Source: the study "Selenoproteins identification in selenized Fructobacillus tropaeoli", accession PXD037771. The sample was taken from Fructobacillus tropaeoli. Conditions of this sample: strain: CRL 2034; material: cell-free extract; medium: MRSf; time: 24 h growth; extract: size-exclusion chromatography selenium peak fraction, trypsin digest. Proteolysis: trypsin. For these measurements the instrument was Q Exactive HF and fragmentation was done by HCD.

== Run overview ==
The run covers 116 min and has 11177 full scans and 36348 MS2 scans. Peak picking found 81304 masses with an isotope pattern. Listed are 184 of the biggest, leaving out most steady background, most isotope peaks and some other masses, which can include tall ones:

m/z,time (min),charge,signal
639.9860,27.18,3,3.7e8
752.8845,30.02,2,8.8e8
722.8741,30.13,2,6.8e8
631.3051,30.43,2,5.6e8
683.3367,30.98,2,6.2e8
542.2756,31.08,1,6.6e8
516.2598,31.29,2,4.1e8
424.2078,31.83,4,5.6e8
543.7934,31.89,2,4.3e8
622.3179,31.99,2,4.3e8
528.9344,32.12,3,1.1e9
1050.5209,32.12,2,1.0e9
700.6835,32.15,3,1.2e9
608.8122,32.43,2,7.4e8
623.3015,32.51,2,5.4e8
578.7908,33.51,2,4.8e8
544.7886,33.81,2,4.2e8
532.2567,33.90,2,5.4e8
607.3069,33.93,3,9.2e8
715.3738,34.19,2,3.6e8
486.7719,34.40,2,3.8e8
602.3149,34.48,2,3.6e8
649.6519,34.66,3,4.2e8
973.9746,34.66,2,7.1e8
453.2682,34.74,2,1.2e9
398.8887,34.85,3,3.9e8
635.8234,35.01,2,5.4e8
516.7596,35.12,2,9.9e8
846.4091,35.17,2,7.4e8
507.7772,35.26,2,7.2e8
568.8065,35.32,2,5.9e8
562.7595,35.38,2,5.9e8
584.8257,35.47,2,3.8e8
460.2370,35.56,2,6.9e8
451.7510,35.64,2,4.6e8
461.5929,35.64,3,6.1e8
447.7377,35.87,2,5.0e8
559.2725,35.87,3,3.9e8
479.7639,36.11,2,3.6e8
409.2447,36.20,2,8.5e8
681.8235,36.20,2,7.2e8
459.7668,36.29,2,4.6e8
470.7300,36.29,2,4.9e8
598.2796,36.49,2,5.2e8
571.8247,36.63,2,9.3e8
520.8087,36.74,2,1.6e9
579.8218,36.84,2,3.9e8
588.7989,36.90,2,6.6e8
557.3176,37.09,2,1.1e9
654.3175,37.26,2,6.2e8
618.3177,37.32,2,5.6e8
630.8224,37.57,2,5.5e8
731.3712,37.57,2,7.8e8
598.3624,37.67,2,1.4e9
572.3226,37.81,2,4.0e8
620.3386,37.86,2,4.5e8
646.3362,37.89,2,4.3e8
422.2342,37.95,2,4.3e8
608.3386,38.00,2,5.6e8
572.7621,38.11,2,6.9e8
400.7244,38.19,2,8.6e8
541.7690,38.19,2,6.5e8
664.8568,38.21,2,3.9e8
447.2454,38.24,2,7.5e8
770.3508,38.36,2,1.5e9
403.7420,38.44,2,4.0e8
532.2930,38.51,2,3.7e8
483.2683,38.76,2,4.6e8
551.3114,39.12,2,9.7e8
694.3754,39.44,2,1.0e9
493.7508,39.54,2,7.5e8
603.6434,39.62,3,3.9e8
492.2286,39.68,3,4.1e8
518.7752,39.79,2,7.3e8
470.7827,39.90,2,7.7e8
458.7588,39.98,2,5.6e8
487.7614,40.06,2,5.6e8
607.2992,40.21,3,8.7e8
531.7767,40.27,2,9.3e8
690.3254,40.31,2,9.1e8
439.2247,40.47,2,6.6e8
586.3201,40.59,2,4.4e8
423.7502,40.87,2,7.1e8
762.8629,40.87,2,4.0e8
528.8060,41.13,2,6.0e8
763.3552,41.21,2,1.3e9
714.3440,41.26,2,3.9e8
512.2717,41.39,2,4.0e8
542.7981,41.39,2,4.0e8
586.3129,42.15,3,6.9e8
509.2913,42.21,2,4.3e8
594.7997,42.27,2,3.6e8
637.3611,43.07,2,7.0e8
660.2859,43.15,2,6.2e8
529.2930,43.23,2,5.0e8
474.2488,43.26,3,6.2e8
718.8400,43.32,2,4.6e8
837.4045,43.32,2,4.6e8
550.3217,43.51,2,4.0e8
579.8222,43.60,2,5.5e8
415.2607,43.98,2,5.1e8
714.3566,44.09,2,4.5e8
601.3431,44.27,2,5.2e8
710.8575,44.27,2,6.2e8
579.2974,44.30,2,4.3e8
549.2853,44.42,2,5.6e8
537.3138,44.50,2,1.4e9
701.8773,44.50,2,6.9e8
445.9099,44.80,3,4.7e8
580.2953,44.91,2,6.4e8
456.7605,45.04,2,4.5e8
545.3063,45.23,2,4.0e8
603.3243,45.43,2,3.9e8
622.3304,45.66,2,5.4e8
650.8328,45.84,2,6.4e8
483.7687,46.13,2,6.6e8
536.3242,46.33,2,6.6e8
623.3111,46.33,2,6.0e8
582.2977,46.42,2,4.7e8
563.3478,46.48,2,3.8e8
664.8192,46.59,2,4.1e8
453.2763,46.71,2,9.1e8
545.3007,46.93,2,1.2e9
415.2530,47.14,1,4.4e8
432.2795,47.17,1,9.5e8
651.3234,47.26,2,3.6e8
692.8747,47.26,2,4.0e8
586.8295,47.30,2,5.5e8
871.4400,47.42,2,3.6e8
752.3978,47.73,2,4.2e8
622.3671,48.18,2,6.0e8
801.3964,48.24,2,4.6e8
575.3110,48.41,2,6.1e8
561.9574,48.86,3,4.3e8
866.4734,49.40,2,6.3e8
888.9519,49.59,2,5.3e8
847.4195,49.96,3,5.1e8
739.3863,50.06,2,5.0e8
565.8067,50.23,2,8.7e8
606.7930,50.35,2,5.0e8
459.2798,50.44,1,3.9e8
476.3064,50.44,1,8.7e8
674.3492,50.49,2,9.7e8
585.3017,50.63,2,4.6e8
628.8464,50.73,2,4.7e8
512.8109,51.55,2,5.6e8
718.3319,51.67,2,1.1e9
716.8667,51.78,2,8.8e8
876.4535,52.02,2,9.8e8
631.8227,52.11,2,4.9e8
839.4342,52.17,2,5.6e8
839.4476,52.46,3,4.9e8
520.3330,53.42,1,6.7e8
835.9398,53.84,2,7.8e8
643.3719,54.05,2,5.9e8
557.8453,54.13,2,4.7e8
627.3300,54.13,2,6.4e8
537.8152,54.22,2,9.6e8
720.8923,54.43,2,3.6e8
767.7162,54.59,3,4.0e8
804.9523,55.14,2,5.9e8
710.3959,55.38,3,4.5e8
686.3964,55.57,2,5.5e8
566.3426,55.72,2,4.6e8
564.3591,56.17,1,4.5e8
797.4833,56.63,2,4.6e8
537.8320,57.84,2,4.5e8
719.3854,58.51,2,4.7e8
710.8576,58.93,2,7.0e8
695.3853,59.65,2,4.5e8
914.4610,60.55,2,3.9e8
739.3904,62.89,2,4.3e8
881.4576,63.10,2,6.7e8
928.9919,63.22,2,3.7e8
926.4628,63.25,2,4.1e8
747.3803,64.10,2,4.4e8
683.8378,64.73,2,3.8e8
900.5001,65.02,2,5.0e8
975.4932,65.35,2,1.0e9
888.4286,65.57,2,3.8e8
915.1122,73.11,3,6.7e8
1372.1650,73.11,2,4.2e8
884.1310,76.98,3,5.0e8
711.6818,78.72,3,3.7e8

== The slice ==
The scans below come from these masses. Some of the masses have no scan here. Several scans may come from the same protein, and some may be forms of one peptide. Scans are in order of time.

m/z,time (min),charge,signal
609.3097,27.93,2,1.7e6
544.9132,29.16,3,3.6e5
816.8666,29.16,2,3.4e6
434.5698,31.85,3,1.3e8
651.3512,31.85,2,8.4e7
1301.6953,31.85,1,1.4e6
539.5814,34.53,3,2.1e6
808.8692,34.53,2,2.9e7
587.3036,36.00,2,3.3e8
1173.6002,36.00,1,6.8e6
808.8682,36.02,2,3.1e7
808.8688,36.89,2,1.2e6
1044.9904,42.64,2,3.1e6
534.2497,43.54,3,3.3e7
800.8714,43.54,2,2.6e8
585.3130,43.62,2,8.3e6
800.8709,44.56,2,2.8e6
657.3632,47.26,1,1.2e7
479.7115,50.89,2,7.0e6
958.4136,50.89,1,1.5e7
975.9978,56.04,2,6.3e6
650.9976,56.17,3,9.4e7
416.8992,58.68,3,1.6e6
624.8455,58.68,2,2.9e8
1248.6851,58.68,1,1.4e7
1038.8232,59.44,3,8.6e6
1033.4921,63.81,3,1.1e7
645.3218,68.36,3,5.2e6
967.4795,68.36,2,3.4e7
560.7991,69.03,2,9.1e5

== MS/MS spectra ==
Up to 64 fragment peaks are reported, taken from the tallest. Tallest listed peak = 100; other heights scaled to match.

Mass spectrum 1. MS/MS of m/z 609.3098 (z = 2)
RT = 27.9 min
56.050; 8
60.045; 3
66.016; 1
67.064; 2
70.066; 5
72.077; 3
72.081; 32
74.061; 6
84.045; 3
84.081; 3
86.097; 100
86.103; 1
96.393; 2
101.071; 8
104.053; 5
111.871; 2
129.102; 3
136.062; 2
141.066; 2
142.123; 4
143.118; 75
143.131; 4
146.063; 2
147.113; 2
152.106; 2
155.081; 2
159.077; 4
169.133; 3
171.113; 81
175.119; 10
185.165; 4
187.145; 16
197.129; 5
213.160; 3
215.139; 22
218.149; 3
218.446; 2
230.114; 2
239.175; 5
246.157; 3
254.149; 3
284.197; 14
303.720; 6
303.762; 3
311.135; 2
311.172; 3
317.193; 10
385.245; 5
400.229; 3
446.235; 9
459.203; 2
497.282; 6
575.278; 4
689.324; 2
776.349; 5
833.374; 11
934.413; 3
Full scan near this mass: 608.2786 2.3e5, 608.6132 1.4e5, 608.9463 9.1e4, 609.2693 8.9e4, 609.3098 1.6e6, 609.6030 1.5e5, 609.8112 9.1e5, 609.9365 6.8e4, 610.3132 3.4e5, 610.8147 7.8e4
Likeliest peptide: AVLTGSNEEAAR
P(correct): 99%
Protein: Elongation factor Ts (tsf, A0A3F3GZQ5)
Peak labels: immonium L/I at 86.097 | b2 at 171.113 | a2 at 143.118 | immonium V at 72.081 | int LT at 215.139 | int LT-CO at 187.145 | b3 at 284.197 | y8 at 833.374 | y3 at 317.193 | y1 at 175.119 | y4 at 446.235 | immonium T at 74.061 | b4 at 385.245 | y7 at 776.349 | int LT-H2O at 197.129 | y5 at 575.278 | int VL-CO at 185.165 | int TG at 159.077 | immonium E-H2O at 84.045 | y2 at 246.157 | immonium S at 60.045 | int VL at 213.160 | y6 at 689.324 | y9-NH3++ at 459.203 | int TG-H2O at 141.066

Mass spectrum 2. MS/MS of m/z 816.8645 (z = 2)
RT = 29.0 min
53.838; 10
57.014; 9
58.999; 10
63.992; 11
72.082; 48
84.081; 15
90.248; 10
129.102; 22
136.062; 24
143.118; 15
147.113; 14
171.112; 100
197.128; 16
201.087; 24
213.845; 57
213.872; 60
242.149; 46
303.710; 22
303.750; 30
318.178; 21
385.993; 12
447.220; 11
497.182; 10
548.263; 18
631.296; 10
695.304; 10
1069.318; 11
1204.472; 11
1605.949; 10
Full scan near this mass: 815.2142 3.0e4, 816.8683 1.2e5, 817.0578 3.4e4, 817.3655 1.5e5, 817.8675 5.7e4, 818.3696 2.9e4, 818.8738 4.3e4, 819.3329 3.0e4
Likeliest peptide: VAAEGM[+15.9949]TYVM[+15.9949]TEGNK
P(correct): 99%
Protein: Elongation factor Ts (tsf, A0A3F3GZQ5)
Peak labels: b2 at 171.112 | immonium V at 72.082 | b3 at 242.149 | int AE at 201.087 | y1-H2O at 129.102 | y3 at 318.178 | y5 at 548.263 | a2 at 143.118 | immonium K-NH3 at 84.081 | y1 at 147.113 | y4 at 447.220 | y6 at 695.304

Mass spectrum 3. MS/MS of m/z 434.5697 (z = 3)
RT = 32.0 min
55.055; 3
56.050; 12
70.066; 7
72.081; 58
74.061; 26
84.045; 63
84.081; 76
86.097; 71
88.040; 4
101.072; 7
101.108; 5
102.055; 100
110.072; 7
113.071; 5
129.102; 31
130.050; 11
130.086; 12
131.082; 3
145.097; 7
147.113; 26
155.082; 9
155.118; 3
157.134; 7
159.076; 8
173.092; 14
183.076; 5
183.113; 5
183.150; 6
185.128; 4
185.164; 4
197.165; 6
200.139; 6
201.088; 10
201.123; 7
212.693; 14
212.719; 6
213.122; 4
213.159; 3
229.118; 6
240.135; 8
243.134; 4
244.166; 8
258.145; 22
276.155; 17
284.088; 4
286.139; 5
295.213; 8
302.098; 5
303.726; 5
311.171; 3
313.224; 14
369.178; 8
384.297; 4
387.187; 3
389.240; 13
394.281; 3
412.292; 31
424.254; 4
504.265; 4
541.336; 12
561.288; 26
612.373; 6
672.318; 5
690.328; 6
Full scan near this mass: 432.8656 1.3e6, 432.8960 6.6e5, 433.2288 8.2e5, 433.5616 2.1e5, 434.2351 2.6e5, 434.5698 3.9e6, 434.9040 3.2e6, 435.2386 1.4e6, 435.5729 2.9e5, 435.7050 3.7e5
Likeliest peptide: KALVEAEGDIEK
P(correct): 99%
Protein: Elongation factor Ts (tsf, A0A3F3GZQ5)
Peak labels: immonium E at 102.055 | immonium K-NH3 at 84.081 | immonium L/I at 86.097 | immonium E-H2O at 84.045 | immonium V at 72.081 | b4 at 412.292 | y1-H2O at 129.102 | y1 at 147.113 | y5 at 561.288 | y1++ at 74.061 | y2-H2O at 258.145 | y2 at 276.155 | b3 at 313.224 | int EA-CO at 173.092 | y3 at 389.240 | b5 at 541.336 | y1-NH3 at 130.086 | int EA at 201.088 | b3-H2O at 295.213 | int VE-CO at 201.123 | int AL-CO at 157.134 | int VE at 229.118 | y6 at 690.328 | b2 at 200.139 | b6 at 612.373 | y6-H2O at 672.318 | int EGD at 302.098 | int GDI at 286.139 | b2-NH3 at 183.113 | a1 at 101.108 | int EA-H2O at 183.076 | int AL at 185.128 | immonium D at 88.040 | int IE at 243.134 | int EGD-H2O at 284.088 | a4 at 384.297 | y4 at 504.265 | int LV-CO at 185.164 | b4-H2O at 394.281 | int LV at 213.159

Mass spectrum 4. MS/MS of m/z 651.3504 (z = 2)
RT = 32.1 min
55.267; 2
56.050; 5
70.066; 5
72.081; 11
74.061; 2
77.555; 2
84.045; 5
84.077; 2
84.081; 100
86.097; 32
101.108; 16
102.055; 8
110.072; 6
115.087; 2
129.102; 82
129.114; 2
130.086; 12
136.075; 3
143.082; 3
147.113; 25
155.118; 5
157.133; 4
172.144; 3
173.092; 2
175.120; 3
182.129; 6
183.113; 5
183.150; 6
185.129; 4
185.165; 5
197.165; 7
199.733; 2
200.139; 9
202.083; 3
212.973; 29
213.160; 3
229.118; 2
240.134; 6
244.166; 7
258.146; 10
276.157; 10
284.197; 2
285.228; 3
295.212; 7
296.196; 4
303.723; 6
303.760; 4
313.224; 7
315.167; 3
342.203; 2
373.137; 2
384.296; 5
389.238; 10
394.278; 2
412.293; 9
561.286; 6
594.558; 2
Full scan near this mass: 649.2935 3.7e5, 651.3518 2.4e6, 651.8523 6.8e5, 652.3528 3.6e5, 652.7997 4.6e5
Same neutral mass as scan 3, at another charge and at about the same time. Shared peaks include scan 3's b2, b3, b4, y1, y2, y3 and y5.
Likeliest peptide: KALVEAEGDIEK
P(correct): 99%
Protein: Elongation factor Ts (tsf, A0A3F3GZQ5)
Peak labels: immonium K-NH3 at 84.081 | y1-H2O at 129.102 | immonium L/I at 86.097 | y1 at 147.113 | a1 at 101.108 | y1-NH3 at 130.086 | immonium V at 72.081 | y3 at 389.238 | y2-H2O at 258.146 | y2 at 276.157 | b2 at 200.139 | b4 at 412.293 | immonium E at 102.055 | b3-H2O at 295.212 | b3 at 313.224 | y5 at 561.286 | b2-H2O at 182.129 | b2-NH3 at 183.113 | immonium E-H2O at 84.045 | a4 at 384.296 | b3-NH3 at 296.196 | a3 at 285.228 | a2 at 172.144 | int AEGD at 373.137 | b4-H2O at 394.278 | int LVE at 342.203 | int ALV at 284.197

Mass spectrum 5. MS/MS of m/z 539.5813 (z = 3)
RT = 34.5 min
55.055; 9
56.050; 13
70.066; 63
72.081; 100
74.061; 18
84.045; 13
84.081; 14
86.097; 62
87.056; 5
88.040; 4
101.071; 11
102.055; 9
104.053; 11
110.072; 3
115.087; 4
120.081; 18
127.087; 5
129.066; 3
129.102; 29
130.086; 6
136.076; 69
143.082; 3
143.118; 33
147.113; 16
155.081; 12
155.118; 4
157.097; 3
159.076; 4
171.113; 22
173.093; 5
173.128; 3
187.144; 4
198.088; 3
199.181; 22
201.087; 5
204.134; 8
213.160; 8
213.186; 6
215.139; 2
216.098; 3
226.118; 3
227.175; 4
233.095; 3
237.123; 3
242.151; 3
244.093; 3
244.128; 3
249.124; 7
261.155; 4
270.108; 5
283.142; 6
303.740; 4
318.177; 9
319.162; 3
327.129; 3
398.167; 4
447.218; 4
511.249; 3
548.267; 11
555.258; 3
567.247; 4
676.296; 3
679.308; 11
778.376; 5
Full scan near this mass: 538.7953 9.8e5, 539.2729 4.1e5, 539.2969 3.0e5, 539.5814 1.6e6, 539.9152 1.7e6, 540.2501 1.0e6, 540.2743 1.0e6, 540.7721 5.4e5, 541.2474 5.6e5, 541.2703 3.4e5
Relative to scan 2, the neutral mass is about 15.99 Da lighter. The peaks in common include scan 2's b2, b3, y1, y3, y4 and y5. Shifted by that mass: that scan's y6 to 679.308.
Likeliest peptide: VAAEGM[+15.9949]TYVMTEGNK
P(correct): 99%
Protein: Elongation factor Ts (tsf, A0A3F3GZQ5)
Peak labels: immonium V at 72.081 | immonium Y at 136.076 | a2 at 143.118 | y1-H2O at 129.102 | b2 at 171.113 | y1++ at 74.061 | y1 at 147.113 | immonium K-NH3 at 84.081 | immonium E-H2O at 84.045 | immonium M at 104.053 | y6 at 679.308 | y5 at 548.267 | immonium E at 102.055 | y3 at 318.177 | y1-NH3 at 130.086 | int AE at 201.087 | int AE-CO at 173.093 | y7 at 778.376 | immonium N at 87.056 | int AA-CO at 115.087 | y4 at 447.218 | y2 at 261.155 | int AA at 143.082 | y2-NH3 at 244.128 | b3 at 242.151 | b6-CH4SO at 511.249 | b7 at 676.296 | int MT at 233.095

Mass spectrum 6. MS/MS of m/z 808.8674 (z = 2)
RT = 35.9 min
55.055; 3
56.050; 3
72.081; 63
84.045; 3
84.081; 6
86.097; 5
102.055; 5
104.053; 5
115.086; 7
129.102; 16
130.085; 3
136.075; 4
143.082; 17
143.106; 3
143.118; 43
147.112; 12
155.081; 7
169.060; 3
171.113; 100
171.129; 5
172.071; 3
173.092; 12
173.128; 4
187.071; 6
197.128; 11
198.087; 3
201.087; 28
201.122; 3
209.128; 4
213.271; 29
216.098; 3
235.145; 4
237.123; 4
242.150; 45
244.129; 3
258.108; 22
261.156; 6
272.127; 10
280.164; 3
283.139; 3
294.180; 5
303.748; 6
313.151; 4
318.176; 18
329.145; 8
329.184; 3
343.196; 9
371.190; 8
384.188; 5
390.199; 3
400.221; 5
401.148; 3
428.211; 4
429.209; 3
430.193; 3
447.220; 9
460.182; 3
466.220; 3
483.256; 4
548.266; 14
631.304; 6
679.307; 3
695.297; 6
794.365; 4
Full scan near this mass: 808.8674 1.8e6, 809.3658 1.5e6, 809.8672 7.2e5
Same neutral mass as scan 5, at another charge. A modification may sit on another residue here, which would move the fragments between the two sites. Recurring here: scan 5's b2, b3, y1, y2, y3, y4 and y5.
Likeliest peptide: VAAEGMTYVM[+15.9949]TEGNK
P(correct): 80%
Next best: VAAEGM[+15.9949]TYVMTEGNK - 20%
Protein: Elongation factor Ts (tsf, A0A3F3GZQ5)
Peak labels for the first candidate: b2 at 171.113 | immonium V at 72.081 | b3 at 242.150 | a2 at 143.118 | int AE at 201.087 | int AEG at 258.108 | y3 at 318.176 | int AA at 143.082 | y1-H2O at 129.102 | y5 at 548.266 | int AE-CO at 173.092 | y1 at 147.112 | y4 at 447.220 | a4 at 343.196 | b4 at 371.190 | int AAEG at 329.145 | int AA-CO at 115.086 | y2 at 261.156 | y6 at 695.297 | immonium K-NH3 at 84.081 | int EG at 187.071 | y6-CH4SO at 631.304 | immonium E at 102.055 | immonium M at 104.053 | a5 at 400.221 | immonium Y at 136.075 | b5 at 428.211 | y7 at 794.365 | immonium E-H2O at 84.045 | y2-NH3 at 244.129 | y4-H2O at 429.209 | int EG-H2O at 169.060 | y1-NH3 at 130.085 | int GN at 172.071 | y4-NH3 at 430.193

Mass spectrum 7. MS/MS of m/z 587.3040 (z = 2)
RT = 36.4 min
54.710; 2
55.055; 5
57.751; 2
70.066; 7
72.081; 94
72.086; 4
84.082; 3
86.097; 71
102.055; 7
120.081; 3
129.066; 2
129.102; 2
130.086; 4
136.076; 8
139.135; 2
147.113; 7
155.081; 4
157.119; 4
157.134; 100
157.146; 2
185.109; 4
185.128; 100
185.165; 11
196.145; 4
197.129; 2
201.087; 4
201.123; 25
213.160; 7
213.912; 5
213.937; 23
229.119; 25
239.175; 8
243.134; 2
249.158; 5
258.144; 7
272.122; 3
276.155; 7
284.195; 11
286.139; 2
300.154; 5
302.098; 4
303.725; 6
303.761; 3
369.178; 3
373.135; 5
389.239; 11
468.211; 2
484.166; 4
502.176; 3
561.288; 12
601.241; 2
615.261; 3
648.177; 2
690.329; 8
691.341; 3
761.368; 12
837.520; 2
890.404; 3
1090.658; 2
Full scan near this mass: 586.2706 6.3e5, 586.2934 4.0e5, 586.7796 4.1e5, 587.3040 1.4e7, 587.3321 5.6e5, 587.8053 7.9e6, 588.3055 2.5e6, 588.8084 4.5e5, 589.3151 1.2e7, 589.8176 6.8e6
Compared with scan 4, this peptide measures about 128.09 Da lighter. Recurring here: scan 4's y1, y2, y3 and y5. Shifted by that mass: scan 4's b3 to 185.128 (b2 here), b4 to 284.195 (b3 here).
Likeliest peptide: ALVEAEGDIEK
P(correct): 99%
Protein: Elongation factor Ts (tsf, A0A3F3GZQ5)
Peak labels: a2 at 157.134 | b2 at 185.128 | immonium V at 72.081 | immonium L/I at 86.097 | int VE-CO at 201.123 | int VE at 229.119 | y7 at 761.368 | y5 at 561.288 | y3 at 389.239 | b3 at 284.195 | int LV-CO at 185.165 | y6 at 690.329 | y2 at 276.155 | immonium E at 102.055 | int LV at 213.160 | y2-H2O at 258.144 | y1 at 147.113 | int VEA at 300.154 | int AEGD at 373.135 | y1-NH3 at 130.086 | int EGD at 302.098 | int EA at 201.087 | y8 at 890.404 | immonium K-NH3 at 84.082 | int GDI at 286.139 | y1-H2O at 129.102 | int IE at 243.134

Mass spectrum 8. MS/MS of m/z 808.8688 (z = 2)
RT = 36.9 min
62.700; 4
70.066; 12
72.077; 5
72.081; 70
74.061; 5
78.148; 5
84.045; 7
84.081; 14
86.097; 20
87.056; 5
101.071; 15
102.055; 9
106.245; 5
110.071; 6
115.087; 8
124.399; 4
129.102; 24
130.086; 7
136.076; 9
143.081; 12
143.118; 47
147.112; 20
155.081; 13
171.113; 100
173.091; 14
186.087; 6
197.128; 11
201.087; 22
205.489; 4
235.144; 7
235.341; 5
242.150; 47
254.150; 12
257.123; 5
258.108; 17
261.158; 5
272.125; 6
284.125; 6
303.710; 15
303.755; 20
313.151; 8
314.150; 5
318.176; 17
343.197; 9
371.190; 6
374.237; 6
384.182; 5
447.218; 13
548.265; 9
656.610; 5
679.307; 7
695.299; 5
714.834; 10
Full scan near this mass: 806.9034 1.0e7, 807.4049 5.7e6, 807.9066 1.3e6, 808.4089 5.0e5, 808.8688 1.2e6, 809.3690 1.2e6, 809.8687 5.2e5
Same neutral mass as scan 5, at another charge, but 2 min later. Recurring here: that scan's b2, b3, y1, y2, y3, y4, y5 and y6.
Likeliest peptide: VAAEGM[+15.9949]TYVMTEGNK
P(correct): 75%
Next best: VAAEGMTYVM[+15.9949]TEGNK - 20%
Protein: Elongation factor Ts (tsf, A0A3F3GZQ5)
Peak labels for the first candidate: b2 at 171.113 | immonium V at 72.081 | a2 at 143.118 | b3 at 242.150 | y1-H2O at 129.102 | int AE at 201.087 | y1 at 147.112 | y3 at 318.176 | int AEG at 258.108 | immonium K-NH3 at 84.081 | int AE-CO at 173.091 | y4 at 447.218 | int AA at 143.081 | immonium Y at 136.076 | immonium E at 102.055 | a4 at 343.197 | y5 at 548.265 | int AA-CO at 115.087 | immonium E-H2O at 84.045 | y1-NH3 at 130.086 | y6 at 679.307 | b4 at 371.190 | int AAE at 272.125 | immonium T at 74.061 | y2 at 261.158 | immonium N at 87.056

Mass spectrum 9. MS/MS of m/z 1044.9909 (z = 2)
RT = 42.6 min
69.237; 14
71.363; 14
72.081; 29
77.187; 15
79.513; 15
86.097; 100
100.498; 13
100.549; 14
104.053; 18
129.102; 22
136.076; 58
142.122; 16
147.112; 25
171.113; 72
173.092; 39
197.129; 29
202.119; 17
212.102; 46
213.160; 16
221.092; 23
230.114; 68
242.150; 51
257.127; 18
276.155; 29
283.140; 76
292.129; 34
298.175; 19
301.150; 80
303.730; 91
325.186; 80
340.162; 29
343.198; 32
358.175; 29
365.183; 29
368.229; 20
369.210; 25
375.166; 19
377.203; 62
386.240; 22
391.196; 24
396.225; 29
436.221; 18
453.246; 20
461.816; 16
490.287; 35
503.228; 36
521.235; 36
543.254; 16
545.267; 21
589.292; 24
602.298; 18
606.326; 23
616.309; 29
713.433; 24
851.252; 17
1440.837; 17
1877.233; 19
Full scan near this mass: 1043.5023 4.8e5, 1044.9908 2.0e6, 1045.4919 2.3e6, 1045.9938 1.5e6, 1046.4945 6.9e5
Likeliest peptide: unidentified

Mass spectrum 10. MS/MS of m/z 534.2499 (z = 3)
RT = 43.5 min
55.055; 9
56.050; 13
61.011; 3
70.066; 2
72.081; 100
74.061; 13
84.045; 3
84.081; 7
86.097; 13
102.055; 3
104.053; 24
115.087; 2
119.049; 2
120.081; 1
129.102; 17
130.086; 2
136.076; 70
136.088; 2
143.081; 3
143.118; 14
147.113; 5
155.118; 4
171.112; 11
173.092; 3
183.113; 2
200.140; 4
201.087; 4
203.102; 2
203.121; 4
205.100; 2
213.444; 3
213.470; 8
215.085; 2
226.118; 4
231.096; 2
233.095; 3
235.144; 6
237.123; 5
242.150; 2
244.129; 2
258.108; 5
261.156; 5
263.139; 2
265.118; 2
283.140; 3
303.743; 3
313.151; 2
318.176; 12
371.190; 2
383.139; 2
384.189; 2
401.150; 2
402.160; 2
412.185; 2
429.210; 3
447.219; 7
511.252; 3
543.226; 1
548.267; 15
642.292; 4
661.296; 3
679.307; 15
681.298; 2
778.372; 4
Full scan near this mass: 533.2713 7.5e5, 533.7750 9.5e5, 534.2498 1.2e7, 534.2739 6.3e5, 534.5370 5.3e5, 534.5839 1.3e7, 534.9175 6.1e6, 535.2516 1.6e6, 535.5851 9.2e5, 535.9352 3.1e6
Relative to scan 5, this peptide measures about 15.99 Da lighter. Recurring here: that scan's y1, y1++, y2, y3, y4, y5, y6 and y7.
Likeliest peptide: VAAEGMTYVMTEGNK
P(correct): 99%
Protein: Elongation factor Ts (tsf, A0A3F3GZQ5)
Peak labels: immonium V at 72.081 | immonium Y at 136.076 | immonium M at 104.053 | y1-H2O at 129.102 | y6 at 679.307 | y5 at 548.267 | a2 at 143.118 | y1++ at 74.061 | y3 at 318.176 | b2 at 171.112 | y4 at 447.219 | immonium K-NH3 at 84.081 | int YV-CO at 235.144 | int AEG at 258.108 | y1 at 147.113 | int TY-CO at 237.123 | y2 at 261.156 | int AE at 201.087 | b7-H2O at 642.292 | y7 at 778.372 | immonium E at 102.055 | y4-H2O at 429.210 | int AE-CO at 173.092 | y6-H2O at 661.296 | int AA at 143.081 | int MT at 233.095 | immonium E-H2O at 84.045 | int MT-H2O at 215.085 | b3 at 242.150 | int YV at 263.139 | y1-NH3 at 130.086 | b4 at 371.190 | int TY at 265.118 | y2-NH3 at 244.129 | int TEGN at 402.160 | int TE at 231.096 | int AA-CO at 115.087 | int MT-CO at 205.100 | int TE-CO at 203.102

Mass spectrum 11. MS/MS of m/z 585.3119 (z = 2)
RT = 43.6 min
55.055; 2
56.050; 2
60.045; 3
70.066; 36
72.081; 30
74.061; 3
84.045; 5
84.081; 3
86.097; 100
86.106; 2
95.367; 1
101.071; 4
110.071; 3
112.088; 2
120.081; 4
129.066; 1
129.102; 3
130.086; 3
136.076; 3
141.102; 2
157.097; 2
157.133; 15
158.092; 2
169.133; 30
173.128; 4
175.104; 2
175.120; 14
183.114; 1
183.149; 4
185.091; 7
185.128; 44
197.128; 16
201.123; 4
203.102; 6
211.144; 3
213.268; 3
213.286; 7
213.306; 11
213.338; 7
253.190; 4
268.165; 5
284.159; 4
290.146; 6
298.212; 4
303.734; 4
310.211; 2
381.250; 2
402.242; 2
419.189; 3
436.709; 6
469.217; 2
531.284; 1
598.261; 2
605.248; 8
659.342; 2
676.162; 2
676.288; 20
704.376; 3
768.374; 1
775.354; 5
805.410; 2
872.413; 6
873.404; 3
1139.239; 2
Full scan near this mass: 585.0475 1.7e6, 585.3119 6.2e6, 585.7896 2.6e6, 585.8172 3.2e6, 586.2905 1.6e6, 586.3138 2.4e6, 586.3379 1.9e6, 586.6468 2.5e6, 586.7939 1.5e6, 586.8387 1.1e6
Likeliest peptide: LALPVAGEEDR
P(correct): 99%
Protein: Elongation factor Ts (tsf, A0A3F3GZQ5)
Peak labels: immonium L/I at 86.097 | b2 at 185.128 | immonium P at 70.066 | immonium V at 72.081 | int PV-CO at 169.133 | y6 at 676.288 | int PV at 197.128 | a2 at 157.133 | y1 at 175.120 | y5 at 605.248 | y8 at 872.413 | y8++ at 436.709 | y2 at 290.146 | y7 at 775.354 | int PVA at 268.165 | immonium E-H2O at 84.045 | int AG-CO at 101.071 | int LP-CO at 183.149 | b3 at 298.212 | int LP at 211.144 | y3 at 419.189 | int ALPV at 381.250 | immonium R-NH3 at 112.088 | y1-NH3 at 158.092 | int LPV at 310.211 | int AG at 129.066

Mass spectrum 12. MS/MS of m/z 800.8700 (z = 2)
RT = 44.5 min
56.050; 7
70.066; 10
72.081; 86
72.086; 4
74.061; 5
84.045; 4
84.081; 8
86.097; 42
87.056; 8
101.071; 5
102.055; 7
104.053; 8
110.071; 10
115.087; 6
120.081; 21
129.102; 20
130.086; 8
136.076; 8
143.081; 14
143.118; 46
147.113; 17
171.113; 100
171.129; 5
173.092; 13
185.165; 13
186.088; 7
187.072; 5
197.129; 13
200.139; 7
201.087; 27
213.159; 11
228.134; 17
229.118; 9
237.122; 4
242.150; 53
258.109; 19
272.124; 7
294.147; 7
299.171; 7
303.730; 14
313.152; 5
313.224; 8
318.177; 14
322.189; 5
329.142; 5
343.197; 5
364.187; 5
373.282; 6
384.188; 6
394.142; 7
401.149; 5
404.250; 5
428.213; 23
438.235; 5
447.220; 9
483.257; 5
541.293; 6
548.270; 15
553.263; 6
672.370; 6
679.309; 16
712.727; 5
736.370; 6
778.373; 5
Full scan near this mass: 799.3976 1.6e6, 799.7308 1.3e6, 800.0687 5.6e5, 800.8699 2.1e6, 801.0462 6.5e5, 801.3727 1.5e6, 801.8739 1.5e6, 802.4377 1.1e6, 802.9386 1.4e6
The same neutral mass as scan 10, at another charge. The peaks in common include that scan's b2, b3, y1, y3, y4, y5, y6 and y7.
Likeliest peptide: VAAEGMTYVMTEGNK
P(correct): 99%
Protein: Elongation factor Ts (tsf, A0A3F3GZQ5)
Peak labels: b2 at 171.113 | immonium V at 72.081 | b3 at 242.150 | a2 at 143.118 | int AE at 201.087 | b5 at 428.213 | y1-H2O at 129.102 | int AEG at 258.109 | y1 at 147.113 | y6 at 679.309 | y5 at 548.270 | int AA at 143.081 | y3 at 318.177 | int AE-CO at 173.092 | y4 at 447.220 | immonium K-NH3 at 84.081 | immonium Y at 136.076 | y1-NH3 at 130.086 | immonium N at 87.056 | immonium M at 104.053 | int AAE at 272.124 | immonium E at 102.055 | int AA-CO at 115.087 | y7 at 778.373 | int TYV at 364.187 | immonium T at 74.061 | int EG at 187.072 | immonium E-H2O at 84.045

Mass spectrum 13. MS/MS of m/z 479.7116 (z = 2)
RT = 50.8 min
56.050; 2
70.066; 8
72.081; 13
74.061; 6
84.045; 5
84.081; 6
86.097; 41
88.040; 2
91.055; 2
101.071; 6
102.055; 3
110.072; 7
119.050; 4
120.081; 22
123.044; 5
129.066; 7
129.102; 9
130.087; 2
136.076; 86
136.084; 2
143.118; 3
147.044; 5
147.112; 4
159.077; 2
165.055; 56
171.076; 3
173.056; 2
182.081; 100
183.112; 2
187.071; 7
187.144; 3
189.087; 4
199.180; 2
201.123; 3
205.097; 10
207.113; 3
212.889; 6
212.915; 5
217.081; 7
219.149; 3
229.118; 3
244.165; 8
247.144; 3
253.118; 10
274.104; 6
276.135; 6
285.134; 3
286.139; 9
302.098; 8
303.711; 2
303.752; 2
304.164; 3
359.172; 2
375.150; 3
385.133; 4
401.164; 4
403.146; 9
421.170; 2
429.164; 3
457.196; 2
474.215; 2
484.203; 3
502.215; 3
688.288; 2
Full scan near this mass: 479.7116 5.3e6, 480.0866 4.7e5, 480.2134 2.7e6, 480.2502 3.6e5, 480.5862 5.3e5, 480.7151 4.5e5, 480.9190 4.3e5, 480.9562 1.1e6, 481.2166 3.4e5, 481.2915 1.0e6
Likeliest peptide: TDGEVFGAY
P(correct): 99%
Protein: Elongation factor Ts (tsf, A0A3F3GZQ5)
Peak labels: y1 at 182.081 | immonium Y at 136.076 | immonium F at 120.081 | immonium V at 72.081 | int FG at 205.097 | y2 at 253.118 | int GEV at 286.139 | b4 at 403.146 | int DGE at 302.098 | int GE at 187.071 | int GA at 129.066 | b2 at 217.081 | b3 at 274.104 | a1 at 74.061 | int FGA at 276.135 | int GA-CO at 101.071 | immonium E-H2O at 84.045 | int DGEV at 401.164 | a2 at 189.087 | b4-H2O at 385.133 | int EV at 229.118 | immonium E at 102.055 | b5-H2O at 484.203 | int VF at 247.144 | int EV-CO at 201.123 | int VF-CO at 219.149 | b5 at 502.215 | a4 at 375.150 | int VFG at 304.164 | immonium D at 88.040 | int DG at 173.056 | int GE-CO at 159.077 | b7-H2O at 688.288

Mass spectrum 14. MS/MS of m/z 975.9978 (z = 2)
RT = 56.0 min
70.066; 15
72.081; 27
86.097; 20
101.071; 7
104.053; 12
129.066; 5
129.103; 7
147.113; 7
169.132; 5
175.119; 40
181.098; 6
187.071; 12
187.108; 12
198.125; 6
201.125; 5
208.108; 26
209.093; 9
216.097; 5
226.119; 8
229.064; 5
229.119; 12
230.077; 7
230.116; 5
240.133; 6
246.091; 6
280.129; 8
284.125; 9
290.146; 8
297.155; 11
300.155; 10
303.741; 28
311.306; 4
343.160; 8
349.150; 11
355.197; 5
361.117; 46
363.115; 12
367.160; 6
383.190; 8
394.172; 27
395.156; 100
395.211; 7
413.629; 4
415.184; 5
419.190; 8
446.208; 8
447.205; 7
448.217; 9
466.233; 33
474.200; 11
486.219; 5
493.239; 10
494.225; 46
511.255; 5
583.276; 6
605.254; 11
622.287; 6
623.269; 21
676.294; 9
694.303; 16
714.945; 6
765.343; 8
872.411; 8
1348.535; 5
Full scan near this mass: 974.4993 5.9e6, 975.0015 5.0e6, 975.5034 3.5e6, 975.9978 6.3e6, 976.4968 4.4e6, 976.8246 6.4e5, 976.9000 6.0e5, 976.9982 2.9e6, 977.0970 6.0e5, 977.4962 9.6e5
Compared with scan 11, this peptide measures about 781.37 Da heavier. The peaks in common include that scan's y1, y2, y3, y5, y6 and y8.
Likeliest peptide: QPADVEAALALPVAGEEDR
P(correct): 90%
Protein: Elongation factor Ts (tsf, A0A3F3GZQ5)
Peak labels: b4-NH3 at 395.156 | b5-NH3 at 494.225 | y1 at 175.119 | immonium V at 72.081 | b4-H2O at 394.172 | b2-H2O at 208.108 | b6-NH3 at 623.269 | immonium L/I at 86.097 | b7-NH3 at 694.303 | immonium P at 70.066 | int VE at 229.119 | int AD at 187.071 | b3 at 297.155 | y5 at 605.254 | b5-H2O at 493.239 | int VEA at 300.155 | b2-NH3 at 209.093 | int PAD at 284.125 | y6 at 676.294 | y8 at 872.411 | y3 at 419.190 | b8-NH3 at 765.343 | b2 at 226.119 | int PADV at 383.190 | b3-NH3 at 280.129 | y2 at 290.146 | a1 at 101.071 | b6-H2O at 622.287 | int PADVEA at 583.276 | a2 at 198.125 | int ADVE at 415.184 | b5 at 511.255 | int VE-CO at 201.125 | int AG at 129.066

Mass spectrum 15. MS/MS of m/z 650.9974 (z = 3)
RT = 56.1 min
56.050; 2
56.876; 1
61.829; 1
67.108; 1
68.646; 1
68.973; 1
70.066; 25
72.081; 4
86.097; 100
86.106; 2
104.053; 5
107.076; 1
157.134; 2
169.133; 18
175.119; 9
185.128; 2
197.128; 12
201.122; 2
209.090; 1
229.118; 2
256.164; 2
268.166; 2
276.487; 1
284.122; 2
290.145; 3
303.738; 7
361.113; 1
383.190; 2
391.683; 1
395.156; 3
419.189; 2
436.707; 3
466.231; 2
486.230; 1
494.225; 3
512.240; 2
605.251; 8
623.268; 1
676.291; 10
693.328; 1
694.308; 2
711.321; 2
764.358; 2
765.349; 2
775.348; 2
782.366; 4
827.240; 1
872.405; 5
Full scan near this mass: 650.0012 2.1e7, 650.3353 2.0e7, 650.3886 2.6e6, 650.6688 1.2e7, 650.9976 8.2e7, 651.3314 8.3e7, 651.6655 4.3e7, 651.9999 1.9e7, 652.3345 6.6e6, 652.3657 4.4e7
The same neutral mass as scan 14, at another charge and at about the same time. Shared peaks include scan 14's y1, y2, y3, y5, y6 and y8.
Likeliest peptide: QPADVEAALALPVAGEEDR
P(correct): 99%
Protein: Elongation factor Ts (tsf, A0A3F3GZQ5)
Peak labels: immonium L/I at 86.097 | immonium P at 70.066 | int PV-CO at 169.133 | int PV at 197.128 | y6 at 676.291 | y1 at 175.119 | y5 at 605.251 | y8 at 872.405 | b8 at 782.366 | immonium V at 72.081 | b4-NH3 at 395.156 | y2 at 290.145 | y8++ at 436.707 | b5-NH3 at 494.225 | int VE at 229.118 | y3 at 419.189 | b8-NH3 at 765.349 | y7 at 775.348 | b8-H2O at 764.358 | int AAL at 256.164 | b7-NH3 at 694.308 | int PADV at 383.190 | b7 at 711.321 | int PAD at 284.122 | int PVA at 268.166 | int AL-CO at 157.134 | int VE-CO at 201.122 | int AL at 185.128 | b7-H2O at 693.328 | b6-NH3 at 623.268 | b2-NH3 at 209.090

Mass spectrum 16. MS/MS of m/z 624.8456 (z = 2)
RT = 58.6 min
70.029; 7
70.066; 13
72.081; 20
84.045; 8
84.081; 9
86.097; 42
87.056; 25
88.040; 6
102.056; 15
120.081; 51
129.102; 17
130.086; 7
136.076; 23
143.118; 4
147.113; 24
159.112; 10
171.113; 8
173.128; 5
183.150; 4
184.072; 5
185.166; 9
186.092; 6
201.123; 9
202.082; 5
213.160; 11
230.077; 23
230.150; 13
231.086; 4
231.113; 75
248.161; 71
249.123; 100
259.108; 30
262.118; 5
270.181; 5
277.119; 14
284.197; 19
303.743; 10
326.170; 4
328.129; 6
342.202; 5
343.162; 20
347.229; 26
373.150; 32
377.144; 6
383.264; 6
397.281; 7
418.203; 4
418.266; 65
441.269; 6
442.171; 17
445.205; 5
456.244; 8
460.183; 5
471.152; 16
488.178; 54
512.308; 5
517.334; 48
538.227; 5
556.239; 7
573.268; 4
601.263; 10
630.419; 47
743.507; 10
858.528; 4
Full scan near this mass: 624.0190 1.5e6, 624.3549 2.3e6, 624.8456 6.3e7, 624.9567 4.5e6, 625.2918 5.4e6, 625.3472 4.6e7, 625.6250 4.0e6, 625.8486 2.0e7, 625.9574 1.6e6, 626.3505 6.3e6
Likeliest peptide: EFNDLLVAVTK
P(correct): 99%
Protein: Elongation factor Ts (tsf, A0A3F3GZQ5)
Peak labels: a2 at 249.123 | y2 at 248.161 | y4 at 418.266 | b4-H2O at 488.178 | immonium F at 120.081 | y5 at 517.334 | y6 at 630.419 | immonium L/I at 86.097 | b3-H2O at 373.150 | b2-H2O at 259.108 | y3 at 347.229 | immonium N at 87.056 | y1 at 147.113 | int ND at 230.077 | immonium V at 72.081 | int NDL at 343.162 | int LVA at 284.197 | y1-H2O at 129.102 | a1 at 102.056 | b2 at 277.119 | y2-H2O at 230.150 | int LV at 213.160 | y7 at 743.507 | b5-H2O at 601.263 | immonium K-NH3 at 84.081 | int LV-CO at 185.166 | int VT at 201.123 | int NDLL at 456.244 | int VA at 171.113 | immonium E-H2O at 84.045 | y1-NH3 at 130.086 | int LLVA at 397.281 | int FND at 377.144 | int DLLV at 441.269 | int LVAV at 383.264 | immonium D at 88.040 | int VT-CO at 173.128 | int FN at 262.118 | int VAV at 270.181 | int DLL at 342.202 | int ND-CO at 202.082 | int VA-CO at 143.118 | y8 at 858.528

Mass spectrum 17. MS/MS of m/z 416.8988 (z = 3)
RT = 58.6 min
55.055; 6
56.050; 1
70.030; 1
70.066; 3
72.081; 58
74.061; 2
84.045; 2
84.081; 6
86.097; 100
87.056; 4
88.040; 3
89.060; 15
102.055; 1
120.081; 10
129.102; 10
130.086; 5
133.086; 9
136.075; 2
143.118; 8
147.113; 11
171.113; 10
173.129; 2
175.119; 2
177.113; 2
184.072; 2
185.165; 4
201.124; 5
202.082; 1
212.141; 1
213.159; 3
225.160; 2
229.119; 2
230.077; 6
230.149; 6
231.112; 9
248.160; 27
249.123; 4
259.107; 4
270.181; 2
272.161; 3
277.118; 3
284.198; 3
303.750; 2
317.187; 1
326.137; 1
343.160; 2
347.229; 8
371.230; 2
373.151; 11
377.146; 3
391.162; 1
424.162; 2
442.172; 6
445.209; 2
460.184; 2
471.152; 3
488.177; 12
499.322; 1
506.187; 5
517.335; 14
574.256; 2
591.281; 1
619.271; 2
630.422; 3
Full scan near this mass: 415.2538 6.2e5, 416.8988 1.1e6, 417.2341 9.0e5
The same neutral mass as scan 16, at another charge and at about the same time. Recurring here: that scan's b2, y1, y2, y3, y5 and y6.
Likeliest peptide: EFNDLLVAVTK
P(correct): 99%
Protein: Elongation factor Ts (tsf, A0A3F3GZQ5)
Peak labels: immonium L/I at 86.097 | immonium V at 72.081 | y2 at 248.160 | y5 at 517.335 | b4-H2O at 488.177 | y1 at 147.113 | b3-H2O at 373.151 | y1-H2O at 129.102 | int VA at 171.113 | immonium F at 120.081 | y3 at 347.229 | int VA-CO at 143.118 | y2-H2O at 230.149 | int ND at 230.077 | immonium K-NH3 at 84.081 | y4-NH3++ at 201.124 | b4 at 506.187 | y1-NH3 at 130.086 | a2 at 249.123 | int LV-CO at 185.165 | b2-H2O at 259.107 | immonium N at 87.056 | y6 at 630.422 | int LVA at 284.198 | int LV at 213.159 | immonium D at 88.040 | int FND at 377.146 | b2 at 277.118 | int AVT at 272.161 | int NDL at 343.160 | immonium E-H2O at 84.045 | y1++ at 74.061 | int DL at 229.119 | int VAV at 270.181 | int VAVT at 371.230 | b5 at 619.271 | a1 at 102.055 | a5 at 591.281 | y5-H2O at 499.322 | int ND-CO at 202.082 | b3 at 391.162

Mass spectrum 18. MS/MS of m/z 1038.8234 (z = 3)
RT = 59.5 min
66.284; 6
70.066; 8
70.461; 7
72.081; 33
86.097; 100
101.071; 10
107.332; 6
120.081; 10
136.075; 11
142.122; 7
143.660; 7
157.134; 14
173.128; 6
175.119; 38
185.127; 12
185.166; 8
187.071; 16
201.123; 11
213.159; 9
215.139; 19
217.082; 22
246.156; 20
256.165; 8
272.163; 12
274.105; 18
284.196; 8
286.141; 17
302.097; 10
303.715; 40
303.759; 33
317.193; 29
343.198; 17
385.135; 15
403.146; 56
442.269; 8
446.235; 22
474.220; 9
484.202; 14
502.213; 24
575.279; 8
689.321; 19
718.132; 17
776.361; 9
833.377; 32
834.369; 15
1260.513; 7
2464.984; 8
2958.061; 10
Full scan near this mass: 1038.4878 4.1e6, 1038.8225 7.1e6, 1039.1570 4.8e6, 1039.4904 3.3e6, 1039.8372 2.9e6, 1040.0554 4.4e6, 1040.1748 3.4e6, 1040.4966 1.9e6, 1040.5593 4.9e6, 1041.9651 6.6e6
Likeliest peptide: TDGEVFGAYSHM[+15.9949]GGSISALAVLTGSNEEAAR with an M+1 precursor
P(correct): 90%
Protein: Elongation factor Ts (tsf, A0A3F3GZQ5)
Peak labels: immonium L/I at 86.097 | b4 at 403.146 | y1 at 175.119 | immonium V at 72.081 | y8 at 833.377 | y3 at 317.193 | b5 at 502.213 | b2 at 217.082 | y4 at 446.235 | y2 at 246.156 | y6 at 689.321 | int LT at 215.139 | b3 at 274.105 | int GEV at 286.141 | int SALA at 343.198 | int GE at 187.071 | b4-H2O at 385.135 | b5-H2O at 484.202 | int AL-CO at 157.134 | int AL at 185.127 | int ISA at 272.163 | immonium Y at 136.075 | int SI at 201.123 | immonium F at 120.081 | int DGE at 302.097 | int VL at 213.159 | y7 at 776.361 | a5 at 474.220 | int LAV at 284.196 | int ALA at 256.165 | y5 at 575.279 | int VL-CO at 185.166 | int SI-CO at 173.128

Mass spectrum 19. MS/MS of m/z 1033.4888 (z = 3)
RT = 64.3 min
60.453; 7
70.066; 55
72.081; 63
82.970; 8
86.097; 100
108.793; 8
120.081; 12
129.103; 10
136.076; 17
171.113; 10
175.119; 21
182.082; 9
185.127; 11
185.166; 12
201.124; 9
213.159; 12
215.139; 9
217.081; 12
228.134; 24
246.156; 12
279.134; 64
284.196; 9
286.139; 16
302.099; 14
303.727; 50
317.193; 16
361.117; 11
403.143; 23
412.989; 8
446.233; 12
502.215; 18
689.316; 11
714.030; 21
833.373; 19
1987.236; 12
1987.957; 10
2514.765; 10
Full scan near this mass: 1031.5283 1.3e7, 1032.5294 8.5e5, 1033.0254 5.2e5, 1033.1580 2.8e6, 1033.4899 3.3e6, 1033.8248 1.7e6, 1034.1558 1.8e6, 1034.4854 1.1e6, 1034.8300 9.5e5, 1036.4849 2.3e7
Likeliest peptide: TDGEVFGAYSHMGGSISALAVLTGSNEEAAR with an M+1 precursor
P(correct): 90%
Protein: Elongation factor Ts (tsf, A0A3F3GZQ5)
Peak labels: immonium L/I at 86.097 | y5-H2O++ at 279.134 | immonium V at 72.081 | b4 at 403.143 | y1 at 175.119 | y8 at 833.373 | b5 at 502.215 | immonium Y at 136.076 | int GEV at 286.139 | y3 at 317.193 | int DGE at 302.099 | immonium F at 120.081 | int VL-CO at 185.166 | y2 at 246.156 | b2 at 217.081 | y4 at 446.233 | int VL at 213.159 | int AL at 185.127 | y6 at 689.316 | int AV at 171.113 | int LAV at 284.196 | int SI at 201.124 | int LT at 215.139

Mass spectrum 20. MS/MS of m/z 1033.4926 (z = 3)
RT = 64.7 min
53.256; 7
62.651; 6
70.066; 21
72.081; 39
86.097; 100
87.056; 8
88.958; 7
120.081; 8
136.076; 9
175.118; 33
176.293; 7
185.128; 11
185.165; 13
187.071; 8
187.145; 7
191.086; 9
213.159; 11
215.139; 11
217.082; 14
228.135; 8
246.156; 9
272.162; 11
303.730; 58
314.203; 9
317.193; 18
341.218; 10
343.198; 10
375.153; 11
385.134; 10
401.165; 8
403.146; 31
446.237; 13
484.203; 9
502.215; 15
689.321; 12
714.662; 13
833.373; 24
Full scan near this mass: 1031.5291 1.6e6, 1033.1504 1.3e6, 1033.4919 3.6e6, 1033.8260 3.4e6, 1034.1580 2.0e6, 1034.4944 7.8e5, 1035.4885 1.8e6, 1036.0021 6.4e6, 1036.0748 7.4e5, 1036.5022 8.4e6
Likeliest peptide: TDGEVFGAYSHMGGSISALAVLTGSNEEAAR with an M+1 precursor
P(correct): 90%
Protein: Elongation factor Ts (tsf, A0A3F3GZQ5)
Peak labels: immonium L/I at 86.097 | immonium V at 72.081 | y1 at 175.118 | b4 at 403.146 | y8 at 833.373 | y3 at 317.193 | b5 at 502.215 | b2 at 217.082 | int VL-CO at 185.165 | y4 at 446.237 | y6 at 689.321 | a4 at 375.153 | int VL at 213.159 | int AL at 185.128 | int ISA at 272.162 | int LT at 215.139 | int SALA at 343.198 | b4-H2O at 385.134 | immonium Y at 136.076 | y2 at 246.156 | b5-H2O at 484.203 | immonium N at 87.056 | int DGEV at 401.165 | immonium F at 120.081 | int GE at 187.071 | int LT-CO at 187.145

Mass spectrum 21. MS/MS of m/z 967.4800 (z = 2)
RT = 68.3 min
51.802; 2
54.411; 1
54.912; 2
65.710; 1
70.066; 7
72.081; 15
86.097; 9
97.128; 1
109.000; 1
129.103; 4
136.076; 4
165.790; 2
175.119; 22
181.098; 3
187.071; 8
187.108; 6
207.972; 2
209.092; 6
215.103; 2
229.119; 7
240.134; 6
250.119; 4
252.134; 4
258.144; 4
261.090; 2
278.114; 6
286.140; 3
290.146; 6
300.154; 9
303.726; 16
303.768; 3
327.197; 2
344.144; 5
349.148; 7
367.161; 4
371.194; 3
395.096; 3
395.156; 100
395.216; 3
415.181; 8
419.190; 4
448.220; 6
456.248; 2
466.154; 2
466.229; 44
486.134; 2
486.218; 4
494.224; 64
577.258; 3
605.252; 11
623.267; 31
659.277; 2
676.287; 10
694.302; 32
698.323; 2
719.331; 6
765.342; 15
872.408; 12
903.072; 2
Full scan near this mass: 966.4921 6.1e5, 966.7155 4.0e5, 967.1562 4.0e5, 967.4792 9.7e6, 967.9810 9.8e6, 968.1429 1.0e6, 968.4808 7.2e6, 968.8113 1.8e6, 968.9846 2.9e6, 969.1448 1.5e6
Compared with scan 15, the neutral mass is about 17.02 Da lighter. Shared peaks include scan 15's y1, y2, y3, y5, y6 and y8. Shifted by that mass: that scan's b7 to 694.302, b8 to 765.342.
Likeliest peptide: [-17.0265]-QPADVEAALALPVAGEEDR
P(correct): 99%
Protein: Elongation factor Ts (tsf, A0A3F3GZQ5)
Peak labels: b4 at 395.156 | b5 at 494.224 | a5 at 466.229 | b7 at 694.302 | b6 at 623.267 | y1 at 175.119 | b8 at 765.342 | immonium V at 72.081 | y8 at 872.408 | y5 at 605.252 | y6 at 676.287 | immonium L/I at 86.097 | int VEA at 300.154 | int AD at 187.071 | int ADVE at 415.181 | immonium P at 70.066 | int VE at 229.119 | y2 at 290.146 | int DV-CO at 187.108 | b2 at 209.092 | int DVE at 344.144 | y3 at 419.190 | a4 at 367.161 | a3 at 252.134 | int VEAA at 371.194 | int ADV at 286.140 | a2 at 181.098 | int DV at 215.103

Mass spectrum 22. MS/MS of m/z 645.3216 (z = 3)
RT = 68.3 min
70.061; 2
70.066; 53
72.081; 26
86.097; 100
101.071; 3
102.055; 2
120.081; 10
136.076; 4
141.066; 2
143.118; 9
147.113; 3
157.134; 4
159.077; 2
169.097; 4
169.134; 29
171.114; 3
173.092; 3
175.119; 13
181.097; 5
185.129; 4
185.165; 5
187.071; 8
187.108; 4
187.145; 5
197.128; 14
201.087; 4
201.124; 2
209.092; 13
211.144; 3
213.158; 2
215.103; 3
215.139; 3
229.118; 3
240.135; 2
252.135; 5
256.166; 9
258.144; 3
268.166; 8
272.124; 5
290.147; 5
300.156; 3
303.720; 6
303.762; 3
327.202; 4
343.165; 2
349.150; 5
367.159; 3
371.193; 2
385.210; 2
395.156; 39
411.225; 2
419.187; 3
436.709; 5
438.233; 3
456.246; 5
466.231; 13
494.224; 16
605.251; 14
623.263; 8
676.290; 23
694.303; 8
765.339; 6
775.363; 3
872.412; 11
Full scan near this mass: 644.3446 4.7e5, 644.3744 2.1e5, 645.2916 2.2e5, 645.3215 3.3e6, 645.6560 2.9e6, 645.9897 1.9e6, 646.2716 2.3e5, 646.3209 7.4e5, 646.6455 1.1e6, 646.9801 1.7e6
Same neutral mass as scan 21, in a different charge state and at about the same time. Recurring here: scan 21's b7, b8, y1, y2, y3, y5, y6 and y8.
Likeliest peptide: [-17.0265]-QPADVEAALALPVAGEEDR
P(correct): 99%
Protein: Elongation factor Ts (tsf, A0A3F3GZQ5)
Peak labels: immonium L/I at 86.097 | immonium P at 70.066 | b4 at 395.156 | int PV-CO at 169.134 | immonium V at 72.081 | y6 at 676.290 | b5 at 494.224 | y5 at 605.251 | int PV at 197.128 | y1 at 175.119 | b2 at 209.092 | a5 at 466.231 | y8 at 872.412 | int AAL at 256.166 | int VA-CO at 143.118 | b7 at 694.303 | int AD at 187.071 | b6 at 623.263 | int PVA at 268.166 | b8 at 765.339 | a2 at 181.097 | y2 at 290.147 | y8++ at 436.709 | a3 at 252.135 | int EAA at 272.124 | int AALA at 327.202 | int DV-CO at 187.108 | int AL at 185.129 | int AL-CO at 157.134 | int PA at 169.097 | int EA at 201.087 | y3 at 419.187 | int VEA at 300.156 | int DV at 215.103 | int LP at 211.144 | a4 at 367.159 | int VE at 229.118 | y7 at 775.363 | int EA-CO at 173.092 | int VA at 171.114 | immonium Q at 101.071 | immonium E at 102.055 | int VEAA at 371.193 | int AD-CO at 159.077 | int VE-CO at 201.124 | int EAAL at 385.210

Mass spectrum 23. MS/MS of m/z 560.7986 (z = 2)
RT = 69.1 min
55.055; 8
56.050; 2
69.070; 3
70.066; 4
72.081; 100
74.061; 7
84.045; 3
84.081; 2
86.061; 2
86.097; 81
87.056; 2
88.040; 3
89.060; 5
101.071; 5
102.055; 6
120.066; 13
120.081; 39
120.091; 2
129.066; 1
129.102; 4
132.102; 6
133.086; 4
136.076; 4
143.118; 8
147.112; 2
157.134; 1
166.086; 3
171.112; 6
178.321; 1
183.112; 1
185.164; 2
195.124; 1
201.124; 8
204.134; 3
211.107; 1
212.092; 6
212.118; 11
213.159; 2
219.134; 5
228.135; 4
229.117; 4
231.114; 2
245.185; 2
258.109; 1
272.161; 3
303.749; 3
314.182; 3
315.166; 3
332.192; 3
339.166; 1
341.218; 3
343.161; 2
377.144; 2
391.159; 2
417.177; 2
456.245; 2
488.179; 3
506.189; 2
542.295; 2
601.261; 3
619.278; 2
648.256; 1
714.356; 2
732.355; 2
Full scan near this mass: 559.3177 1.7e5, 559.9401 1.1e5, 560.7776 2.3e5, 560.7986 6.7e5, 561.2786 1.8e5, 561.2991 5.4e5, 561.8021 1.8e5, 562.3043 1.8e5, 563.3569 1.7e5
Against scan 17, this peptide measures about 128.09 Da lighter. The peaks in common include scan 17's b3, b4 and b5. Moved by the same mass: that scan's y2 to 120.066 (y1 here), y3 to 219.134 (y2 here).
Likeliest peptide: EFNDLLVAVT
P(correct): 85%
Protein: Elongation factor Ts (tsf, A0A3F3GZQ5)
Peak labels: immonium V at 72.081 | immonium L/I at 86.097 | immonium F at 120.081 | y1 at 120.066 | y2-H2O at 201.124 | int VA-CO at 143.118 | immonium T at 74.061 | int VA at 171.112 | a1 at 102.055 | y2 at 219.134 | int DL at 229.117 | b4-H2O at 488.179 | immonium E-H2O at 84.045 | immonium D at 88.040 | b5-H2O at 601.261 | y3-H2O at 272.161 | immonium N at 87.056 | int NDLL at 456.245 | int NDL at 343.161 | int FND at 377.144 | b3 at 391.159 | b4 at 506.189 | b5 at 619.278 | b6 at 732.355 | b6-H2O at 714.356 | int LV-CO at 185.164 | int LV at 213.159

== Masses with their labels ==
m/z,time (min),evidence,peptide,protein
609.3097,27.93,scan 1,AVLTGSNEEAAR,tsf
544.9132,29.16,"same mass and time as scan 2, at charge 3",VAAEGM[+15.9949]TYVM[+15.9949]TEGNK,tsf
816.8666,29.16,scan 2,VAAEGM[+15.9949]TYVM[+15.9949]TEGNK,tsf
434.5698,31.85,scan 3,KALVEAEGDIEK,tsf
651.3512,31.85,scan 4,KALVEAEGDIEK,tsf
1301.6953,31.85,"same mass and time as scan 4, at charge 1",KALVEAEGDIEK,tsf
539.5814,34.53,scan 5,VAAEGM[+15.9949]TYVMTEGNK,tsf
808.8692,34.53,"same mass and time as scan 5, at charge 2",VAAEGM[+15.9949]TYVMTEGNK,tsf
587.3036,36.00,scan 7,ALVEAEGDIEK,tsf
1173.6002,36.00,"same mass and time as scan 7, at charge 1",ALVEAEGDIEK,tsf
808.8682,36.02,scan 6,VAAEGMTYVM[+15.9949]TEGNK (site uncertain),tsf
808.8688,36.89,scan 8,VAAEGM[+15.9949]TYVMTEGNK (site uncertain),tsf
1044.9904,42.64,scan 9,no label,-
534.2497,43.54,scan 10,VAAEGMTYVMTEGNK,tsf
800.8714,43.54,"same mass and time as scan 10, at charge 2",VAAEGMTYVMTEGNK,tsf
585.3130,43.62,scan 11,LALPVAGEEDR,tsf
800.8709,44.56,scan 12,VAAEGMTYVMTEGNK,tsf
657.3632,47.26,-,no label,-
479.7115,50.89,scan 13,TDGEVFGAY,tsf
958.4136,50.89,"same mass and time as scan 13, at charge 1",TDGEVFGAY,tsf
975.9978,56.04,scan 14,QPADVEAALALPVAGEEDR,tsf
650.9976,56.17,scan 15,QPADVEAALALPVAGEEDR,tsf
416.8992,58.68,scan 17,EFNDLLVAVTK,tsf
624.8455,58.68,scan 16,EFNDLLVAVTK,tsf
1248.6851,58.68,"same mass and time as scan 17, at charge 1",EFNDLLVAVTK,tsf
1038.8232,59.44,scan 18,TDGEVFGAYSHM[+15.9949]GGSISALAVLTGSNEEAAR with an M+1 precursor,tsf
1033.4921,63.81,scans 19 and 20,TDGEVFGAYSHMGGSISALAVLTGSNEEAAR with an M+1 precursor,tsf
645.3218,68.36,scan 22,[-17.0265]-QPADVEAALALPVAGEEDR,tsf
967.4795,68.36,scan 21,[-17.0265]-QPADVEAALALPVAGEEDR,tsf
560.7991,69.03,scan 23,EFNDLLVAVT,tsf

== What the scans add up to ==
- Scans 1, 2, 3, 4, 5, 6, 7, 8, 10, 11, 12, 13, 14, 15, 16, 17, 18, 19, 20, 21, 22 and 23: 10 peptides of Elongation factor Ts (tsf, A0A3F3GZQ5). These scans cover residues 24-35, 55-69, 87-97, 103-121 and 149-179 of its 294 residues.